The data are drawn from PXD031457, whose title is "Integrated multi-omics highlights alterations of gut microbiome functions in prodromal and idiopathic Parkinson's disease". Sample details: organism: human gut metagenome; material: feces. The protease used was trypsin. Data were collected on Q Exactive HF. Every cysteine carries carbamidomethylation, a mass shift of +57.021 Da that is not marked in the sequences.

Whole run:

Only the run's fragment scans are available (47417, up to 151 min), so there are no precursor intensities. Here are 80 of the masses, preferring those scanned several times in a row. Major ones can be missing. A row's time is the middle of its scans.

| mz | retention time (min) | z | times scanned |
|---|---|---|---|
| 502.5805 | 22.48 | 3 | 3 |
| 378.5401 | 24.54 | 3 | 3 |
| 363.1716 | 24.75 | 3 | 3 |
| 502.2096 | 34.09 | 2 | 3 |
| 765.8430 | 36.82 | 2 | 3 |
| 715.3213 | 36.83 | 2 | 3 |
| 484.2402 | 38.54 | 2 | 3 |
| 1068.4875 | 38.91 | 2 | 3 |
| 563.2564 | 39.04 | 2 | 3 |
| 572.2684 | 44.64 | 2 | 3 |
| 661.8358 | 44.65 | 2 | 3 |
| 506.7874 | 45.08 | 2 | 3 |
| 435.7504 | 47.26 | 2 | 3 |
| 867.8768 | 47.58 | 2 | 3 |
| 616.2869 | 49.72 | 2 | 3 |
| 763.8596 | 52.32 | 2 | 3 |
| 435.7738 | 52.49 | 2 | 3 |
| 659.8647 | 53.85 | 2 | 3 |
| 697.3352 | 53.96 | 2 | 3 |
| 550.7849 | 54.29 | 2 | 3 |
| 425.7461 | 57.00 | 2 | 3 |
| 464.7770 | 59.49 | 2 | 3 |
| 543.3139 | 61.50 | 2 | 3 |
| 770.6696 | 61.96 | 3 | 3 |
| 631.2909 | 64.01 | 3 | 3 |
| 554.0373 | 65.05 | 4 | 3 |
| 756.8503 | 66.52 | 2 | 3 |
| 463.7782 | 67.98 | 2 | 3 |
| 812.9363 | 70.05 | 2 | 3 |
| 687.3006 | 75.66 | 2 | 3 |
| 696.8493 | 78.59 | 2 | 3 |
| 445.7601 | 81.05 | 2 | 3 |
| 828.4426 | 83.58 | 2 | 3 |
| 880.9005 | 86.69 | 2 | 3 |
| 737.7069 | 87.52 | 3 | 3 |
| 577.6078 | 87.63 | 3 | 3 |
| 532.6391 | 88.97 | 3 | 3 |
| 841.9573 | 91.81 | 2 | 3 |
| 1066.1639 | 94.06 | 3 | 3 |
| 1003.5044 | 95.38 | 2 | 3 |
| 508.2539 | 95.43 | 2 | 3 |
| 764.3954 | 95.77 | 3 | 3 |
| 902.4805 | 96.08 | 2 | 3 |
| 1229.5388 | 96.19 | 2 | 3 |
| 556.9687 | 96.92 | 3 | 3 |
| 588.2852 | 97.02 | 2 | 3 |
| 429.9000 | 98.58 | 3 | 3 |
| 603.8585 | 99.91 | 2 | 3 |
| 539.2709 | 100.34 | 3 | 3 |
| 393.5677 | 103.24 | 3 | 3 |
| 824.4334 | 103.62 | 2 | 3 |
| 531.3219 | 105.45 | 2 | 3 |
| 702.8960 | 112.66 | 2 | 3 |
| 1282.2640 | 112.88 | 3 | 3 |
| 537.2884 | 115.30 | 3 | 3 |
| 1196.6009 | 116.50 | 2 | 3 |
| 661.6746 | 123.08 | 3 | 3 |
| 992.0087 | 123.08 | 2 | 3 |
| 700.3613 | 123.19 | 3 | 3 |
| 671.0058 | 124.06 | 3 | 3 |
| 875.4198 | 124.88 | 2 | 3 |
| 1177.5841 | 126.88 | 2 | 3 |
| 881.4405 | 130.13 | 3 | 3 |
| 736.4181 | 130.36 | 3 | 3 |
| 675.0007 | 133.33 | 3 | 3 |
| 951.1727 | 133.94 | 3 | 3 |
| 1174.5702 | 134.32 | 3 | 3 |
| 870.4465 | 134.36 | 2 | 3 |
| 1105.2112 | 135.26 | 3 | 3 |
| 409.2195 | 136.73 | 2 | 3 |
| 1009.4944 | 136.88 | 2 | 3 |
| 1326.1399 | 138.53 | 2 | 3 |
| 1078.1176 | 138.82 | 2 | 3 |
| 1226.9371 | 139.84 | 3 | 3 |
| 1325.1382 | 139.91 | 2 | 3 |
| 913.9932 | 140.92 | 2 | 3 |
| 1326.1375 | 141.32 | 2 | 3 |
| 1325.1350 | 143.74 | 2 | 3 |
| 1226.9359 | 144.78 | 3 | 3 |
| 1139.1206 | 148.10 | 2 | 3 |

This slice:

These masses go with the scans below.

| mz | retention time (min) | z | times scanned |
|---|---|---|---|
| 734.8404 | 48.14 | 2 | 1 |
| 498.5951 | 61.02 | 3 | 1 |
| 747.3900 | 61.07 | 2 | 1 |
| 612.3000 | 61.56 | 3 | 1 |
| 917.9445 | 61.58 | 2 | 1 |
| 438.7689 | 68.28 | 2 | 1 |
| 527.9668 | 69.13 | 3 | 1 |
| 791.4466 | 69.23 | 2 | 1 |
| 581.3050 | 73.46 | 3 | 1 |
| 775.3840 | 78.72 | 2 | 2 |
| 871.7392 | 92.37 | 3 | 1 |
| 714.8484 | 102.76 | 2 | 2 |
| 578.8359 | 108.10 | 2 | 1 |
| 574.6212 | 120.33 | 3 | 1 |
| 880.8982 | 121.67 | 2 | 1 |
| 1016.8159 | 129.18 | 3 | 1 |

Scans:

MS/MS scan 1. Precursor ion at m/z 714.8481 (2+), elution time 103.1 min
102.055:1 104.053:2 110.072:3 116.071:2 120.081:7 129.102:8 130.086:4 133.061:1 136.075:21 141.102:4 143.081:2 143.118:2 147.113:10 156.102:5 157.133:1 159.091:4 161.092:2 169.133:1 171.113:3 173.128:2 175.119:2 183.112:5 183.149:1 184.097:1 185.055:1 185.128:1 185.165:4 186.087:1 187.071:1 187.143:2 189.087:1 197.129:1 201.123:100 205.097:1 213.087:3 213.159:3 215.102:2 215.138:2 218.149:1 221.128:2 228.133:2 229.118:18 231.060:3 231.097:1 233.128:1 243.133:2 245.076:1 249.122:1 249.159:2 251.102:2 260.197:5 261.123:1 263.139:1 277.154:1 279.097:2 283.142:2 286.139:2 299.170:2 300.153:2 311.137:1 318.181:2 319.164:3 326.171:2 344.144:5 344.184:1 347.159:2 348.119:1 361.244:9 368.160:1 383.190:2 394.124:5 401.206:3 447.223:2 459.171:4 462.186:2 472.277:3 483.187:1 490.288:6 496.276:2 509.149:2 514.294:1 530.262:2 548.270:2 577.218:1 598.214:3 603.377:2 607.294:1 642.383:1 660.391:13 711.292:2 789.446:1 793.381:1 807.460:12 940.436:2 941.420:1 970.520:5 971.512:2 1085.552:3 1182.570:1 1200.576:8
Possible identities: not identified

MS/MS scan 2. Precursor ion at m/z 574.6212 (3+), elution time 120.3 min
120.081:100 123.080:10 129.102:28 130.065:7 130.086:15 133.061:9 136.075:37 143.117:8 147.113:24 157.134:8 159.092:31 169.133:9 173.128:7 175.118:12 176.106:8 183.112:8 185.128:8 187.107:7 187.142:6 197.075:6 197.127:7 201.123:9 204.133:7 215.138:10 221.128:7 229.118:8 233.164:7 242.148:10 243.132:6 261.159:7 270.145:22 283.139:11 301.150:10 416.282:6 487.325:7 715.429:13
Possible identities: unassigned

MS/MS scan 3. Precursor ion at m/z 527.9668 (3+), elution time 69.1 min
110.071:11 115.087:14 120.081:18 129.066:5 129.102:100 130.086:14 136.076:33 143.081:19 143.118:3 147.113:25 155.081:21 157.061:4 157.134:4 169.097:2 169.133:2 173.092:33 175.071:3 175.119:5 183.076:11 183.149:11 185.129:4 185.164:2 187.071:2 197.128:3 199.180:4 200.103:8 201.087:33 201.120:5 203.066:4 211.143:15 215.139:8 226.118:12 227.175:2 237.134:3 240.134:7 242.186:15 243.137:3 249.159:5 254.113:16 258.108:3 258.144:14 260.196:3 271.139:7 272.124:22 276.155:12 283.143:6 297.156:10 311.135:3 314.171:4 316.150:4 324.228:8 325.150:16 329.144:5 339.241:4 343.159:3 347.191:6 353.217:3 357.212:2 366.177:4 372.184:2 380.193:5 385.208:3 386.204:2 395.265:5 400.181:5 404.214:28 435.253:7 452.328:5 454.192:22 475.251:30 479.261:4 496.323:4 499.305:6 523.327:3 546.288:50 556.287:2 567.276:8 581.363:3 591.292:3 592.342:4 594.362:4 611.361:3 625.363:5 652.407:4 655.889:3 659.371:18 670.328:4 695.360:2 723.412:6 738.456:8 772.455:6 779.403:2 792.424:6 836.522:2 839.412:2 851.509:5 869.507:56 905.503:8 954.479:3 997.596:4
Possible identities:
1) EAAAELKPLIAAGAEK | 0.99
Assignments:
int(AA-CO) 115.087
int(AG) 129.066
y1-H2O 129.102
y1-NH3 130.086
int(AA) 143.081
y1 147.113
int(IA-CO) 157.134
a2 173.092
b2-H2O 183.076
int(PL-CO) 183.149
int(IA) 185.129
int(LI-CO) 199.180
int(AAG) 200.103
b2 201.087
int(PL) 211.143
int(LI) 227.175
int(LK) 242.186
b3-H2O 254.113
int(GAE) 258.108
y2-H2O 258.144
int(AAGA) 271.139
b3 272.124
y2 276.155
int(AEL) 314.171
int(PLI) 324.228
b4-H2O 325.150
int(AGAE) 329.144
int(LKP) 339.241
b4 343.159
y3 347.191
int(AAEL) 385.208
y4-H2O 386.204
int(PLIA) 395.265
y4 404.214
y9^2 435.253
b5-H2O 454.192
y5 475.251
y10^2 499.305
int(PLIAAG) 523.327
y6 546.288
b6-H2O 567.276
y12-H2O^2 611.361
y13^2 655.889
y7 659.371
y8 772.455
b8-H2O 792.424
y9 869.507
b9-H2O 905.503
y10 997.596

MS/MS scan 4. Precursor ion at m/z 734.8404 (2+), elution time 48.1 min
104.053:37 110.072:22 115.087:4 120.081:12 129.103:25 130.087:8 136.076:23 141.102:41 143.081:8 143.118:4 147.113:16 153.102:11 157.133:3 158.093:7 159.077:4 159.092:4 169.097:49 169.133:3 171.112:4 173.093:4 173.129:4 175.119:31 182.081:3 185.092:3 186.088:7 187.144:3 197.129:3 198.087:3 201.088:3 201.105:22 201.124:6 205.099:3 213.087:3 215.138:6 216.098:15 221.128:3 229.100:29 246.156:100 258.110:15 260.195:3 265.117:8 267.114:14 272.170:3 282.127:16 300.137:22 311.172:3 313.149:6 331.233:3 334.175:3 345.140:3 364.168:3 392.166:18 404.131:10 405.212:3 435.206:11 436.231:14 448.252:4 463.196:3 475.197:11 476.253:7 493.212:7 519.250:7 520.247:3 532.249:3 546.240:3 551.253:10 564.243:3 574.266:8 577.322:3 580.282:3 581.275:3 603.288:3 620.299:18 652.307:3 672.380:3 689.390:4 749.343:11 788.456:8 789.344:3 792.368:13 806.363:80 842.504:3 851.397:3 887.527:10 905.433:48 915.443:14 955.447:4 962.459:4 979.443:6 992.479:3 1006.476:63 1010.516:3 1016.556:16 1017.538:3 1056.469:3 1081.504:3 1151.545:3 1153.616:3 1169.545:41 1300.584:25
Possible identities:
1) APMYTVGETTGDAR | 0.99
Assignments:
immonium M 104.053
immonium Y 136.076
a2 141.102
y1-NH3 158.093
int(TG) 159.077
b2 169.097
int(TV-CO) 173.129
y1 175.119
int(PM-CO) 201.105
int(TV) 201.124
int(PM) 229.100
y2 246.156
int(YT) 265.117
b3-H2O 282.127
b3 300.137
int(TGDA) 345.140
int(PMY) 392.166
a4 435.206
b4 463.196
int(PMYT) 493.212
y5 519.250
b5-H2O 546.240
b5 564.243
y6 620.299
y7 749.343
y8-NH3 789.344
y8 806.363
y9 905.433
y10 1006.476
y11 1169.545
y12 1300.584

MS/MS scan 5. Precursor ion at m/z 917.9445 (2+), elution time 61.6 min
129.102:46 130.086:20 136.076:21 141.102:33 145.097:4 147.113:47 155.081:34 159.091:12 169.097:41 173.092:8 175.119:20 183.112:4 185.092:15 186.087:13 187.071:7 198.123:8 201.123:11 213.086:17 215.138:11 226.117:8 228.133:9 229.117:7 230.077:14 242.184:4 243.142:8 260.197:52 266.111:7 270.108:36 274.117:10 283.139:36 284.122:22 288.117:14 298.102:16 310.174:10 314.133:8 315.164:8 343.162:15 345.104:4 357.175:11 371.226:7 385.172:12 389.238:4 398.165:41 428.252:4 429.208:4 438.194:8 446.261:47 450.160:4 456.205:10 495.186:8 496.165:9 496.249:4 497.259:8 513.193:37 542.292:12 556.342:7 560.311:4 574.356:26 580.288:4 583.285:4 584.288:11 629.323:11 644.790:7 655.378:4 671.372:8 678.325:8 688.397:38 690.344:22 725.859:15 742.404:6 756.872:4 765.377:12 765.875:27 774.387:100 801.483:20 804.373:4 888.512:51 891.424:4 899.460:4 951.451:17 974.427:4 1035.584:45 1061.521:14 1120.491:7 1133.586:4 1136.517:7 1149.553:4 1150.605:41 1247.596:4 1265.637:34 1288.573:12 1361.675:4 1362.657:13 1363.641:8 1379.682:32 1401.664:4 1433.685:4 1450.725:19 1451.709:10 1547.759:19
Possible identities:
1) ATDPANDDFSLNKGELK | 0.99
Assignments:
y1-H2O 129.102
y1-NH3 130.086
int(PA-CO) 141.102
a2 145.097
y1 147.113
b2-H2O 155.081
int(PA) 169.097
b2 173.092
int(SL-H2O) 183.112
int(DP-CO) 185.092
int(AN) 186.087
int(GE) 187.071
int(SL) 201.123
int(DP) 213.086
int(LN) 228.133
int(ND) 230.077
y2-H2O 242.184
y2 260.197
b3-H2O 270.108
int(PAN) 283.139
int(DPA) 284.122
b3 288.117
int(TDP) 314.133
int(SLN) 315.164
int(NDD) 345.104
a4 357.175
y3-H2O 371.226
b4 385.172
y3 389.238
int(DPAN) 398.165
y4-H2O 428.252
int(NKGE) 429.208
b5-H2O 438.194
y4 446.261
b5 456.205
int(PANDD) 513.193
y5-H2O 556.342
y5 574.356
y6-NH3 671.372
y6 688.397
y12^2 690.344
y13^2 725.859
y14-H2O^2 765.377
y14-NH3^2 765.875
y14^2 774.387
y7 801.483
y8 888.512
y9 1035.584
y10-NH3 1133.586
y10 1150.605
y11 1265.637
y12-H2O 1361.675
y12-NH3 1362.657
y12 1379.682
y13-NH3 1433.685
y13 1450.725
y14 1547.759

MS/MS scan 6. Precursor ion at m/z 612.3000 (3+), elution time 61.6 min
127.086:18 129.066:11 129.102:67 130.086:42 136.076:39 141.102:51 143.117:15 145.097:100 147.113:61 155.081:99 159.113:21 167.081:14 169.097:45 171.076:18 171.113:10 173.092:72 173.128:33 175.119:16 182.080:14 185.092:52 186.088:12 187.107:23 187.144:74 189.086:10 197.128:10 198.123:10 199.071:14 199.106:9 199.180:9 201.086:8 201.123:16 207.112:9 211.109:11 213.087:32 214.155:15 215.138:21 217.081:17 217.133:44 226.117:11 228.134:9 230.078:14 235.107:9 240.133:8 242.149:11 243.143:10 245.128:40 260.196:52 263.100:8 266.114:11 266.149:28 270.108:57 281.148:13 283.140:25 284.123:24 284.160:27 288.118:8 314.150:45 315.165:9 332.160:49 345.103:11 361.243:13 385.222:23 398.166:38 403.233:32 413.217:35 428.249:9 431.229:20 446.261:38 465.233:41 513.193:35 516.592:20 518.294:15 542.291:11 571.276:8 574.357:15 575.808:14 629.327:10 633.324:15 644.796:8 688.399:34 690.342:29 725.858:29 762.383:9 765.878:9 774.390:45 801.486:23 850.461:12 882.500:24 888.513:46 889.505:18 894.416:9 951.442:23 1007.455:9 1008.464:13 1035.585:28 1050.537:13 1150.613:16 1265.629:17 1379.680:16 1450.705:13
Same neutral mass as scan 5, in a different charge state and at about the same time. Recurring here: scan 5's y9, y10, y11, y12, y12^2, y13, y13^2 and y14^2.
Possible identities:
1) ATDPANDDFSLNKGELK | 0.99
Assignments:
y1-H2O 129.102
y1-NH3 130.086
a2 145.097
y1 147.113
b2-H2O 155.081
b2 173.092
y2 260.196
b3-H2O 270.108
int(PAN) 283.140
int(DPA) 284.123
b3 288.118
int(SLN) 315.165
int(NDD) 345.103
int(DPAN) 398.166
y4-H2O 428.249
y4 446.261
int(PANDD) 513.193
y14^3 516.592
y9^2 518.294
y5 574.357
y10^2 575.808
y11^2 633.324
y6 688.399
y12^2 690.342
y13^2 725.858
y14-NH3^2 765.878
y14^2 774.390
y7 801.486
y8 888.513
y9 1035.585
y10 1150.613
y11 1265.629
y12 1379.680
y13 1450.705

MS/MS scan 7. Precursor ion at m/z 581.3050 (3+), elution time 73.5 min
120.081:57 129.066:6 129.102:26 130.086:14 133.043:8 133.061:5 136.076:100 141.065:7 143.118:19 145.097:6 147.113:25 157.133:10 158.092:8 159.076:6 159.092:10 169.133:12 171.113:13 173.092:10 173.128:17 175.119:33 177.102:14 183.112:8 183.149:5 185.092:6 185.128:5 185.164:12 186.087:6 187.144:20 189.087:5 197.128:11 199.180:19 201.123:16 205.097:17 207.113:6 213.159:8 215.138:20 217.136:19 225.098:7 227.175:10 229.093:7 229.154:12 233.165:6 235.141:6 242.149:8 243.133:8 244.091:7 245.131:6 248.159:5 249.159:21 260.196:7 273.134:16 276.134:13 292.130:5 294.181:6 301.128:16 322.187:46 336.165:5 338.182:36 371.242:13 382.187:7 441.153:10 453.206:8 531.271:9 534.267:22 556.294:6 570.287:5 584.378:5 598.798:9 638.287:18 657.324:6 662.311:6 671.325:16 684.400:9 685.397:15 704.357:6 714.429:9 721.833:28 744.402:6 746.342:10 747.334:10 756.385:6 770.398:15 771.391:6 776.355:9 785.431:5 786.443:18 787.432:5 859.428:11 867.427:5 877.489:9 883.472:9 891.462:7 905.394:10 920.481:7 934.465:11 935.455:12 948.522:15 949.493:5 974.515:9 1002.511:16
Possible identities:
1) HYVTTSGLIVHPDFR | 0.95
Assignments:
immonium F 120.081
immonium Y 136.076
y1-NH3 158.092
y1 175.119
a2 273.134
b2 301.128
y2 322.187
y5^2 336.165
b3-H2O 382.187
y4 534.267
y5 671.325
b7 746.342
y6 770.398
b8 859.428
y7 883.472

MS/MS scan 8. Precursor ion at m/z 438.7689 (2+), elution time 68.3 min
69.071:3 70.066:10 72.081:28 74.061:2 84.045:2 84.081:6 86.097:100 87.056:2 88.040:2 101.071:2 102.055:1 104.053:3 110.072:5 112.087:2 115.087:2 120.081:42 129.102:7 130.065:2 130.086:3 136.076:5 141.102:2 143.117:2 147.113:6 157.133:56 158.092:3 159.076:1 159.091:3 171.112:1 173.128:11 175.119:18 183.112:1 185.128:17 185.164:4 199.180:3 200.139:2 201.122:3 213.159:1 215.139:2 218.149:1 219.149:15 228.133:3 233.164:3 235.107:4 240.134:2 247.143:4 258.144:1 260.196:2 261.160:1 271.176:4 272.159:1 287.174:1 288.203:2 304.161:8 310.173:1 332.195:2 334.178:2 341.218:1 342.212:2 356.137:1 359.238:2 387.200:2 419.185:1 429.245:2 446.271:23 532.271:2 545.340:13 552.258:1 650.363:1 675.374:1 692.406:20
Possible identities:
1) AIFVSALR | 0.90
Assignments:
immonium V 72.081
immonium L/I 86.097
immonium R-NH3 112.087
immonium F 120.081
a2 157.133
y1-NH3 158.092
int(SA) 159.076
y1 175.119
b2 185.128
int(FV-CO) 219.149
int(IF-CO) 233.164
int(VSA-H2O) 240.134
int(FV) 247.143
int(VSA) 258.144
int(IF) 261.160
y2-NH3 271.176
int(SAL) 272.159
y2 288.203
b3 332.195
int(FVS) 334.178
y3-NH3 342.212
y3 359.238
y4-NH3 429.245
y4 446.271
y5 545.340
y6-NH3 675.374
y6 692.406

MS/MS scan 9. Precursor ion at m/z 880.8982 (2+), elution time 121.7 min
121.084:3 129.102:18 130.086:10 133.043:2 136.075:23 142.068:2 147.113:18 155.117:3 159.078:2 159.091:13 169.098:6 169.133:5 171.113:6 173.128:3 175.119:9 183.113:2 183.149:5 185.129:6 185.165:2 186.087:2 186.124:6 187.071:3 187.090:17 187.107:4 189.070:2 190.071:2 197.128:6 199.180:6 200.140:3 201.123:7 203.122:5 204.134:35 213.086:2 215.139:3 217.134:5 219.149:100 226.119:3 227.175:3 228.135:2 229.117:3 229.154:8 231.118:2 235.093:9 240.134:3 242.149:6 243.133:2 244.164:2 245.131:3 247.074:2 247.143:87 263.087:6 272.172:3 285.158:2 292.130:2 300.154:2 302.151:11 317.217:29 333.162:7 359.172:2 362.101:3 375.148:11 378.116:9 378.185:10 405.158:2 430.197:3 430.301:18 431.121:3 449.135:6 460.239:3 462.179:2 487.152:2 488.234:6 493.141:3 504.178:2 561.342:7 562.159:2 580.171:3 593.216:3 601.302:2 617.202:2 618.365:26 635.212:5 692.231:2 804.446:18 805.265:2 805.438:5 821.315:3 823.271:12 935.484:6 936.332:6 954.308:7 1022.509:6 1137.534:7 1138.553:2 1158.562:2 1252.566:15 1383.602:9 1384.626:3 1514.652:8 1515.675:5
Possible identities:
1) FVMMDDSMWGMILGK | 0.99
Assignments:
y1-H2O 129.102
y1-NH3 130.086
y1 147.113
immonium W 159.091
int(LG) 171.113
y2-H2O 186.124
y2-NH3 187.107
int(GM) 189.070
int(IL-CO) 199.180
int(VM-CO) 203.122
y2 204.134
a2 219.149
int(IL) 227.175
int(VM) 231.118
int(MM-CO) 235.093
int(MI) 245.131
int(MD) 247.074
b2 247.143
int(MM) 263.087
int(GMI) 302.151
y3 317.217
int(MDD) 362.101
int(MWG) 375.148
int(MMD) 378.116
b3 378.185
int(SMW) 405.158
y4 430.301
int(MDDS) 449.135
int(SMWG) 462.179
int(WGMI) 488.234
int(MMDD) 493.141
y5 561.342
y6 618.365
y7 804.446
y8 935.484
y9 1022.509
y10 1137.534
y11 1252.566
y12 1383.602
y13 1514.652

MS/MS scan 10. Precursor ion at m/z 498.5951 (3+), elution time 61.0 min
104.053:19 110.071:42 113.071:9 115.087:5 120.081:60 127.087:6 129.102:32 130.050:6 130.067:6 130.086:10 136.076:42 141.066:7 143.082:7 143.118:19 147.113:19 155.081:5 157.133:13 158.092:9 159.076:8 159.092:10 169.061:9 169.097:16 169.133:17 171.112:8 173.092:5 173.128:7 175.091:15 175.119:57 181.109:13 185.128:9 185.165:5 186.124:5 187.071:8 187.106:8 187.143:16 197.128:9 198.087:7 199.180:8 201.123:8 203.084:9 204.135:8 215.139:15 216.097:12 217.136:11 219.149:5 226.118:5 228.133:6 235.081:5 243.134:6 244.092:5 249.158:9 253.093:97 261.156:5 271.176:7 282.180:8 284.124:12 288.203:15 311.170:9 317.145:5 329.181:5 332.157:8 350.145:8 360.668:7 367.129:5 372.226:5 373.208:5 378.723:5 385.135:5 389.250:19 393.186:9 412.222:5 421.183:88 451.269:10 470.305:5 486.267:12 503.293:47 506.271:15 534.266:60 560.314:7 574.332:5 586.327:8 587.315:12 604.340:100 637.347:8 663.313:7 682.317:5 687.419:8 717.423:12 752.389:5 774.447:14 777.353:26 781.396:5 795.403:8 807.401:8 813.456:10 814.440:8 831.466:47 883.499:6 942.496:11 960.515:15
Possible identities:
1) HDPAIEGGLTNTLR | 0.99
Assignments:
immonium H 110.071
int(GL-CO) 143.118
int(AI-CO) 157.133
y1-NH3 158.092
int(EG-CO) 159.076
int(EG-H2O) 169.061
int(PA) 169.097
int(GL) 171.112
y1 175.119
int(AI) 185.128
y3-H2O^2 186.124
int(EG) 187.071
int(LT-CO) 187.143
int(LT-H2O) 197.128
int(TN-H2O) 198.087
int(LT) 215.139
int(TN) 216.097
int(GGL) 228.133
b2-H2O 235.081
int(IE) 243.134
int(EGG) 244.092
b2 253.093
y2-NH3 271.176
int(PAI) 282.180
int(DPA) 284.124
y2 288.203
int(LTN-H2O) 311.170
int(TNT) 317.145
int(LTN) 329.181
b6^2 332.157
b3 350.145
b7^2 360.668
y3-NH3 372.226
y7-H2O^2 378.723
y3 389.250
a4 393.186
b4 421.183
y4-NH3 486.267
y4 503.293
a5 506.271
b5 534.266
y5-H2O 586.327
y5-NH3 587.315
y5 604.340
b6 663.313
y6 717.423
y7 774.447
b8 777.353
y8-H2O 813.456
y8-NH3 814.440
y8 831.466
y9-H2O 942.496
y9 960.515

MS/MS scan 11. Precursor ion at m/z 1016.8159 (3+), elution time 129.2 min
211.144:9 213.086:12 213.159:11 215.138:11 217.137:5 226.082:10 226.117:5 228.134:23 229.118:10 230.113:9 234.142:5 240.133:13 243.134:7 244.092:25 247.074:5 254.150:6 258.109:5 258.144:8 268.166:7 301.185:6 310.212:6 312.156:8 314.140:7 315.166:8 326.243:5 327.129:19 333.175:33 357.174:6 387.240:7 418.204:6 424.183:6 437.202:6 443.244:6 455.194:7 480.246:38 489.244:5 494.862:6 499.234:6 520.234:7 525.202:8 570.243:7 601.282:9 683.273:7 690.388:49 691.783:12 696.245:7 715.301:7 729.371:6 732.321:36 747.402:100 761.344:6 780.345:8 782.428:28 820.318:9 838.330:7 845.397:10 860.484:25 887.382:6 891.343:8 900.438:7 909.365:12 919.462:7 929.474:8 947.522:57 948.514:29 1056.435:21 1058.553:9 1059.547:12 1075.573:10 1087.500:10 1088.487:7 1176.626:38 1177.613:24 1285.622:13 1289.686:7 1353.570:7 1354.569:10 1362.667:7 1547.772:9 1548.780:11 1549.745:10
Possible identities:
1) ENGHSPSEAFNETVEELTQSLGPLFGEK at M+2 | 0.98
Assignments:
int(PL) 211.144
int(LT) 215.138
b2-H2O 226.082
int(VE) 229.118
int(TQ) 230.113
int(EL) 243.134
b2 244.092
y2-H2O 258.144
int(LGP) 268.166
y3-H2O 315.166
y3 333.175
b9^2 455.194
y4 480.246
b5 525.202
y6 690.388
b13-H2O^2 691.783
y7 747.402
b8-H2O 820.318
b8 838.330
y8 860.484
b9-H2O 891.343
b9 909.365
y9 947.522
b10 1056.435
y10-NH3 1058.553
y10-NH3 iso1 1059.547
y10 1075.573
y11 1176.626
y12 1289.686
y14 1547.772
y14 iso1 1548.780

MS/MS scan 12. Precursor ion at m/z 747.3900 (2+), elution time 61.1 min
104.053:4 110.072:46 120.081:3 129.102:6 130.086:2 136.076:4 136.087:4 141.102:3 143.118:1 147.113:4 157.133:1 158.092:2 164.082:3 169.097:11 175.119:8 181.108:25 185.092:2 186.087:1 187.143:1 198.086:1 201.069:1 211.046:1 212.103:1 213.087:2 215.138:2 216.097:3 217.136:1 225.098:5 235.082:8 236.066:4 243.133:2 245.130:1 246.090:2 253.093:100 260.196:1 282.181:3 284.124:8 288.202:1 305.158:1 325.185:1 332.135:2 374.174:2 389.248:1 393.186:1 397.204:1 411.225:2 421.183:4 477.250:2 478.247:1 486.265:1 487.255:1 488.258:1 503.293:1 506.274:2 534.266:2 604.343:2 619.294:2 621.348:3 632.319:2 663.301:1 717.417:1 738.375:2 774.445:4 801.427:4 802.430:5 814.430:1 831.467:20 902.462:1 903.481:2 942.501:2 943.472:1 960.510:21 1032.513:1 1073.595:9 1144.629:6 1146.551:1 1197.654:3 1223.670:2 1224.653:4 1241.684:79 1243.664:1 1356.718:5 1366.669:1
The same neutral mass as scan 10, in a different charge state and at about the same time. Recurring here: that scan's y2, y3, y4, y5, y6, y7, y8 and y9.
Possible identities:
1) HDPAIEGGLTNTLR | 0.99
Assignments:
immonium H 110.072
int(PA-CO) 141.102
y1-NH3 158.092
int(PA) 169.097
y1 175.119
int(DP-CO) 185.092
int(LT-CO) 187.143
int(TN-H2O) 198.086
int(DP) 213.087
int(LT) 215.138
int(TN) 216.097
a2 225.098
b2-H2O 235.082
int(IE) 243.133
b2 253.093
int(PAI) 282.181
int(DPA) 284.124
y2 288.202
b3-H2O 332.135
y3 389.248
a4 393.186
int(PAIE) 411.225
b4 421.183
y4-NH3 486.265
y4 503.293
a5 506.274
b5 534.266
y5 604.343
y12^2 621.348
y6 717.417
y7 774.445
y8 831.467
y9-H2O 942.501
y9 960.510
y10 1073.595
y11 1144.629
y12-H2O 1223.670
y12-NH3 1224.653
y12 1241.684
y13 1356.718

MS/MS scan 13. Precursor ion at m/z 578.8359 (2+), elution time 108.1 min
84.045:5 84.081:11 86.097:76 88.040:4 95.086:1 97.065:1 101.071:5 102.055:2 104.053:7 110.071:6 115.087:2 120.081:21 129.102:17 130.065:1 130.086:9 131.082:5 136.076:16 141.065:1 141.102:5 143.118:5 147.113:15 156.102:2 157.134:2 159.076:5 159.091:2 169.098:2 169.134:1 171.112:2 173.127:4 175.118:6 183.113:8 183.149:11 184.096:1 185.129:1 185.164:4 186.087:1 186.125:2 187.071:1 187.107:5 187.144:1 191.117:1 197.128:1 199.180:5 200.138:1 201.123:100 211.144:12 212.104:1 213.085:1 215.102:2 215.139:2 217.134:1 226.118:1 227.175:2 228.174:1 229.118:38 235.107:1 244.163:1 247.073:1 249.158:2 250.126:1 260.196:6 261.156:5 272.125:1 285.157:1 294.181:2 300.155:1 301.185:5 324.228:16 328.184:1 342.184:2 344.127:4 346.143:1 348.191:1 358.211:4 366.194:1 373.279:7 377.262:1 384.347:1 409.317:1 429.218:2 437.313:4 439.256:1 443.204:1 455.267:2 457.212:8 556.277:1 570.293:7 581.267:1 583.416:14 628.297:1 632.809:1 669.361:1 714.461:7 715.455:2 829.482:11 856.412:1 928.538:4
Possible identities:
1) DLVDMPLLIK | 0.99
Assignments:
immonium K-NH3 84.081
immonium L/I 86.097
a1 88.040
immonium M 104.053
y1-H2O 129.102
y1-NH3 130.086
y1 147.113
int(PL-CO) 183.149
int(VD-CO) 187.107
int(LL-CO) 199.180
a2 201.123
int(PL) 211.144
int(VD) 215.102
int(LL) 227.175
b2 229.118
int(DM) 247.073
y2 260.196
int(PLL) 324.228
b3 328.184
int(MPL) 342.184
int(DMP) 344.127
int(VDM) 346.143
y3 373.279
int(PLLI) 437.313
int(MPLL) 455.267
int(DMPL) 457.212
y5 583.416
y6 714.461
y7 829.482

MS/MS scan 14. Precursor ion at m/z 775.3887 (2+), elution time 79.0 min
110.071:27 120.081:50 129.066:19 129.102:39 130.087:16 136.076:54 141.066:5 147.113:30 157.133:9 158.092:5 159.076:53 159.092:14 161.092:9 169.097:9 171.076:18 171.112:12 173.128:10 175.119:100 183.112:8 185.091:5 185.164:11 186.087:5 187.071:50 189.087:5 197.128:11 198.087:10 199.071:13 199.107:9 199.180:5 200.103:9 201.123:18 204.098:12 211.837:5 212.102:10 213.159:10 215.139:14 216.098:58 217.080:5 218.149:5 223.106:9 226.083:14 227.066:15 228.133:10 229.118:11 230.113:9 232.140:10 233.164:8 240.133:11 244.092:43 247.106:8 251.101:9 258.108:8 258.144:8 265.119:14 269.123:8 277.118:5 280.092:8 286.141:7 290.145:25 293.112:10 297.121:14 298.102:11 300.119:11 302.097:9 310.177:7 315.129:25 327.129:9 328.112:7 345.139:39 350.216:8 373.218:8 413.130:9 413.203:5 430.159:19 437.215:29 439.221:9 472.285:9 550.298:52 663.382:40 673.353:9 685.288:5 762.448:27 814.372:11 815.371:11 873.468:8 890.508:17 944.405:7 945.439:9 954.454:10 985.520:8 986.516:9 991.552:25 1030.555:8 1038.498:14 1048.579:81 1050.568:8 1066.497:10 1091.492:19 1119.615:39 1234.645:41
Possible identities:
1) DAQDAGTQVILFDR at M+1 | 0.99
Assignments:
immonium F 120.081
int(AG) 129.066
y1-NH3 158.092
a2 159.076
y1 175.119
int(VI-CO) 185.164
b2 187.071
int(AQ) 200.103
int(TQ-H2O) 212.102
int(VI) 213.159
int(QD-CO) 216.098
int(QV) 228.133
int(TQ) 230.113
int(QD) 244.092
y2 290.145
b3-H2O 297.121
b3-NH3 298.102
b3 315.129
int(DAGT) 345.139
b4-NH3 413.130
b4 430.159
y3 437.215
y4 550.298
y5 663.382
y6 762.448
y7 890.508
y8 991.552
y9 1048.579
y10 1119.615
y11 1234.645

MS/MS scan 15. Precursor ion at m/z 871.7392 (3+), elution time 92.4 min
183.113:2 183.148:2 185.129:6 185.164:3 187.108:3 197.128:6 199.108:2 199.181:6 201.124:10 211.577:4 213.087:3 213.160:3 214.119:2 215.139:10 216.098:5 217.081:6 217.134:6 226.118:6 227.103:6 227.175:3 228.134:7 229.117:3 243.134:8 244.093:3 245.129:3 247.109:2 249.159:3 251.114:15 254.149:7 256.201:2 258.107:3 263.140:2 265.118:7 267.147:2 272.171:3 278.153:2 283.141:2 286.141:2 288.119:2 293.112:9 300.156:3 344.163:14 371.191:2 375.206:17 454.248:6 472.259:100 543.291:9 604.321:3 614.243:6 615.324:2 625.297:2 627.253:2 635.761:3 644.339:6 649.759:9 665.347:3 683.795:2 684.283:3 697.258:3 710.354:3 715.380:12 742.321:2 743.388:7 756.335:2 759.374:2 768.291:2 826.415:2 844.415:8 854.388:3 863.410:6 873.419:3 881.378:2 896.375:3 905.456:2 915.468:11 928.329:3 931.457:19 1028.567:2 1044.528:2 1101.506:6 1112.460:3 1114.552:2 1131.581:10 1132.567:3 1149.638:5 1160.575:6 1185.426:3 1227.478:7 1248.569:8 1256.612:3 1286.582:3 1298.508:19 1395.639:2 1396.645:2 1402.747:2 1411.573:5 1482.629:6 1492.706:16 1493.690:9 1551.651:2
Possible identities:
1) IEQCPHMSDEALASLSEATAPPMK | 0.99
Assignments:
int(SL-H2O) 183.113
int(AL) 185.129
int(SL) 201.124
a2 215.139
int(SE) 217.081
b2 243.134
int(EQ) 258.107
y2 278.153
int(SEA) 288.119
b3 371.191
y3 375.206
y4-H2O 454.248
y4 472.259
y5 543.291
b10^2 614.243
y6 644.339
b11^2 649.759
int(PHMSDE) 697.258
y7 715.380
y8-H2O 826.415
y8 844.415
b7 896.375
y9 931.457
y10 1044.528
y11-NH3 1114.552
y11 1131.581
b10 1227.478
b11 1298.508
b12 1411.573
b13 1482.629
b14-H2O 1551.651

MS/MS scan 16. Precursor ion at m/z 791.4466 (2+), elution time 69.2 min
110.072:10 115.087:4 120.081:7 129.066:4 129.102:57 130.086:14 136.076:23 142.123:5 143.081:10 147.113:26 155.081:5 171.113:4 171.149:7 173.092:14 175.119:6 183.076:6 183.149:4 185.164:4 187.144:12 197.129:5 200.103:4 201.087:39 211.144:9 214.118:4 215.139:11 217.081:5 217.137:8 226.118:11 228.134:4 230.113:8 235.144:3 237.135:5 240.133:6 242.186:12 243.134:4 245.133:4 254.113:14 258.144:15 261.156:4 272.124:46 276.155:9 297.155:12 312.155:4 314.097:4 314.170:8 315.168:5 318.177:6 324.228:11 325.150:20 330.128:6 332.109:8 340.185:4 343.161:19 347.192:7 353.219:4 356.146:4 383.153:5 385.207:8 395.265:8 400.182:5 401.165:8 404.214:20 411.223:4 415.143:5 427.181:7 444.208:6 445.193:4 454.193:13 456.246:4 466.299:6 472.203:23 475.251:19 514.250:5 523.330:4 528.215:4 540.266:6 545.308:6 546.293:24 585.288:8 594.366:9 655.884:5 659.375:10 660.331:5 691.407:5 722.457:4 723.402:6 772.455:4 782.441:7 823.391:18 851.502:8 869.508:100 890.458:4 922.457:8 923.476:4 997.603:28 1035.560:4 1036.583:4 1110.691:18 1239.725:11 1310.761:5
Same neutral mass as scan 3, in a different charge state and at about the same time. The peaks in common include that scan's y4, y5, y6, y7, y8, y9, y10 and y13^2.
Possible identities:
1) EAAAELKPLIAAGAEK | 0.99
Assignments:
int(AA-CO) 115.087
int(AG) 129.066
y1-H2O 129.102
y1-NH3 130.086
int(AA) 143.081
y1 147.113
a2 173.092
b2-H2O 183.076
int(PL-CO) 183.149
int(AAG) 200.103
b2 201.087
int(PL) 211.144
int(AAA) 214.118
int(EL-CO) 215.139
int(LK) 242.186
int(EL) 243.134
b3-H2O 254.113
y2-H2O 258.144
b3 272.124
y2 276.155
int(AEL) 314.170
a4 315.168
int(PLI) 324.228
b4-H2O 325.150
b4 343.161
y3 347.192
int(AAEL) 385.207
int(PLIA) 395.265
y4 404.214
a5 444.208
b5-H2O 454.193
int(PLIAA) 466.299
b5 472.203
y5 475.251
y6 546.293
b6 585.288
y13^2 655.884
y7 659.375
y14^2 691.407
y8 772.455
parent-H2O^2 782.441
y9-H2O 851.502
y9 869.508
y10 997.603
y11 1110.691
y12 1239.725
y13 1310.761

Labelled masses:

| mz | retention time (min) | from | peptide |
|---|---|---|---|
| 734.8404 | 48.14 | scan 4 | APMYTVGETTGDAR |
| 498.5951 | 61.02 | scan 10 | HDPAIEGGLTNTLR |
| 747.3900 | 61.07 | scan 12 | HDPAIEGGLTNTLR |
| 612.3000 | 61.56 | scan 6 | ATDPANDDFSLNKGELK |
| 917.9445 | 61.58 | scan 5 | ATDPANDDFSLNKGELK |
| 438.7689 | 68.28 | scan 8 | AIFVSALR |
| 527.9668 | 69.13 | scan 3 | EAAAELKPLIAAGAEK |
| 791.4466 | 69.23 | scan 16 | EAAAELKPLIAAGAEK |
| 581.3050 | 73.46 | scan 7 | HYVTTSGLIVHPDFR |
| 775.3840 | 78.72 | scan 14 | DAQDAGTQVILFDR at M+1 |
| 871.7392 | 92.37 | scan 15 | IEQCPHMSDEALASLSEATAPPMK |
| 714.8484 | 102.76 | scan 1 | unlabelled |
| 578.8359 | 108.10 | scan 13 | DLVDMPLLIK |
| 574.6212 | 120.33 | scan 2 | unlabelled |
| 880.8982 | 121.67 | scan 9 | FVMMDDSMWGMILGK |
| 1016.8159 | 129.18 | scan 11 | ENGHSPSEAFNETVEELTQSLGPLFGEK at M+2 |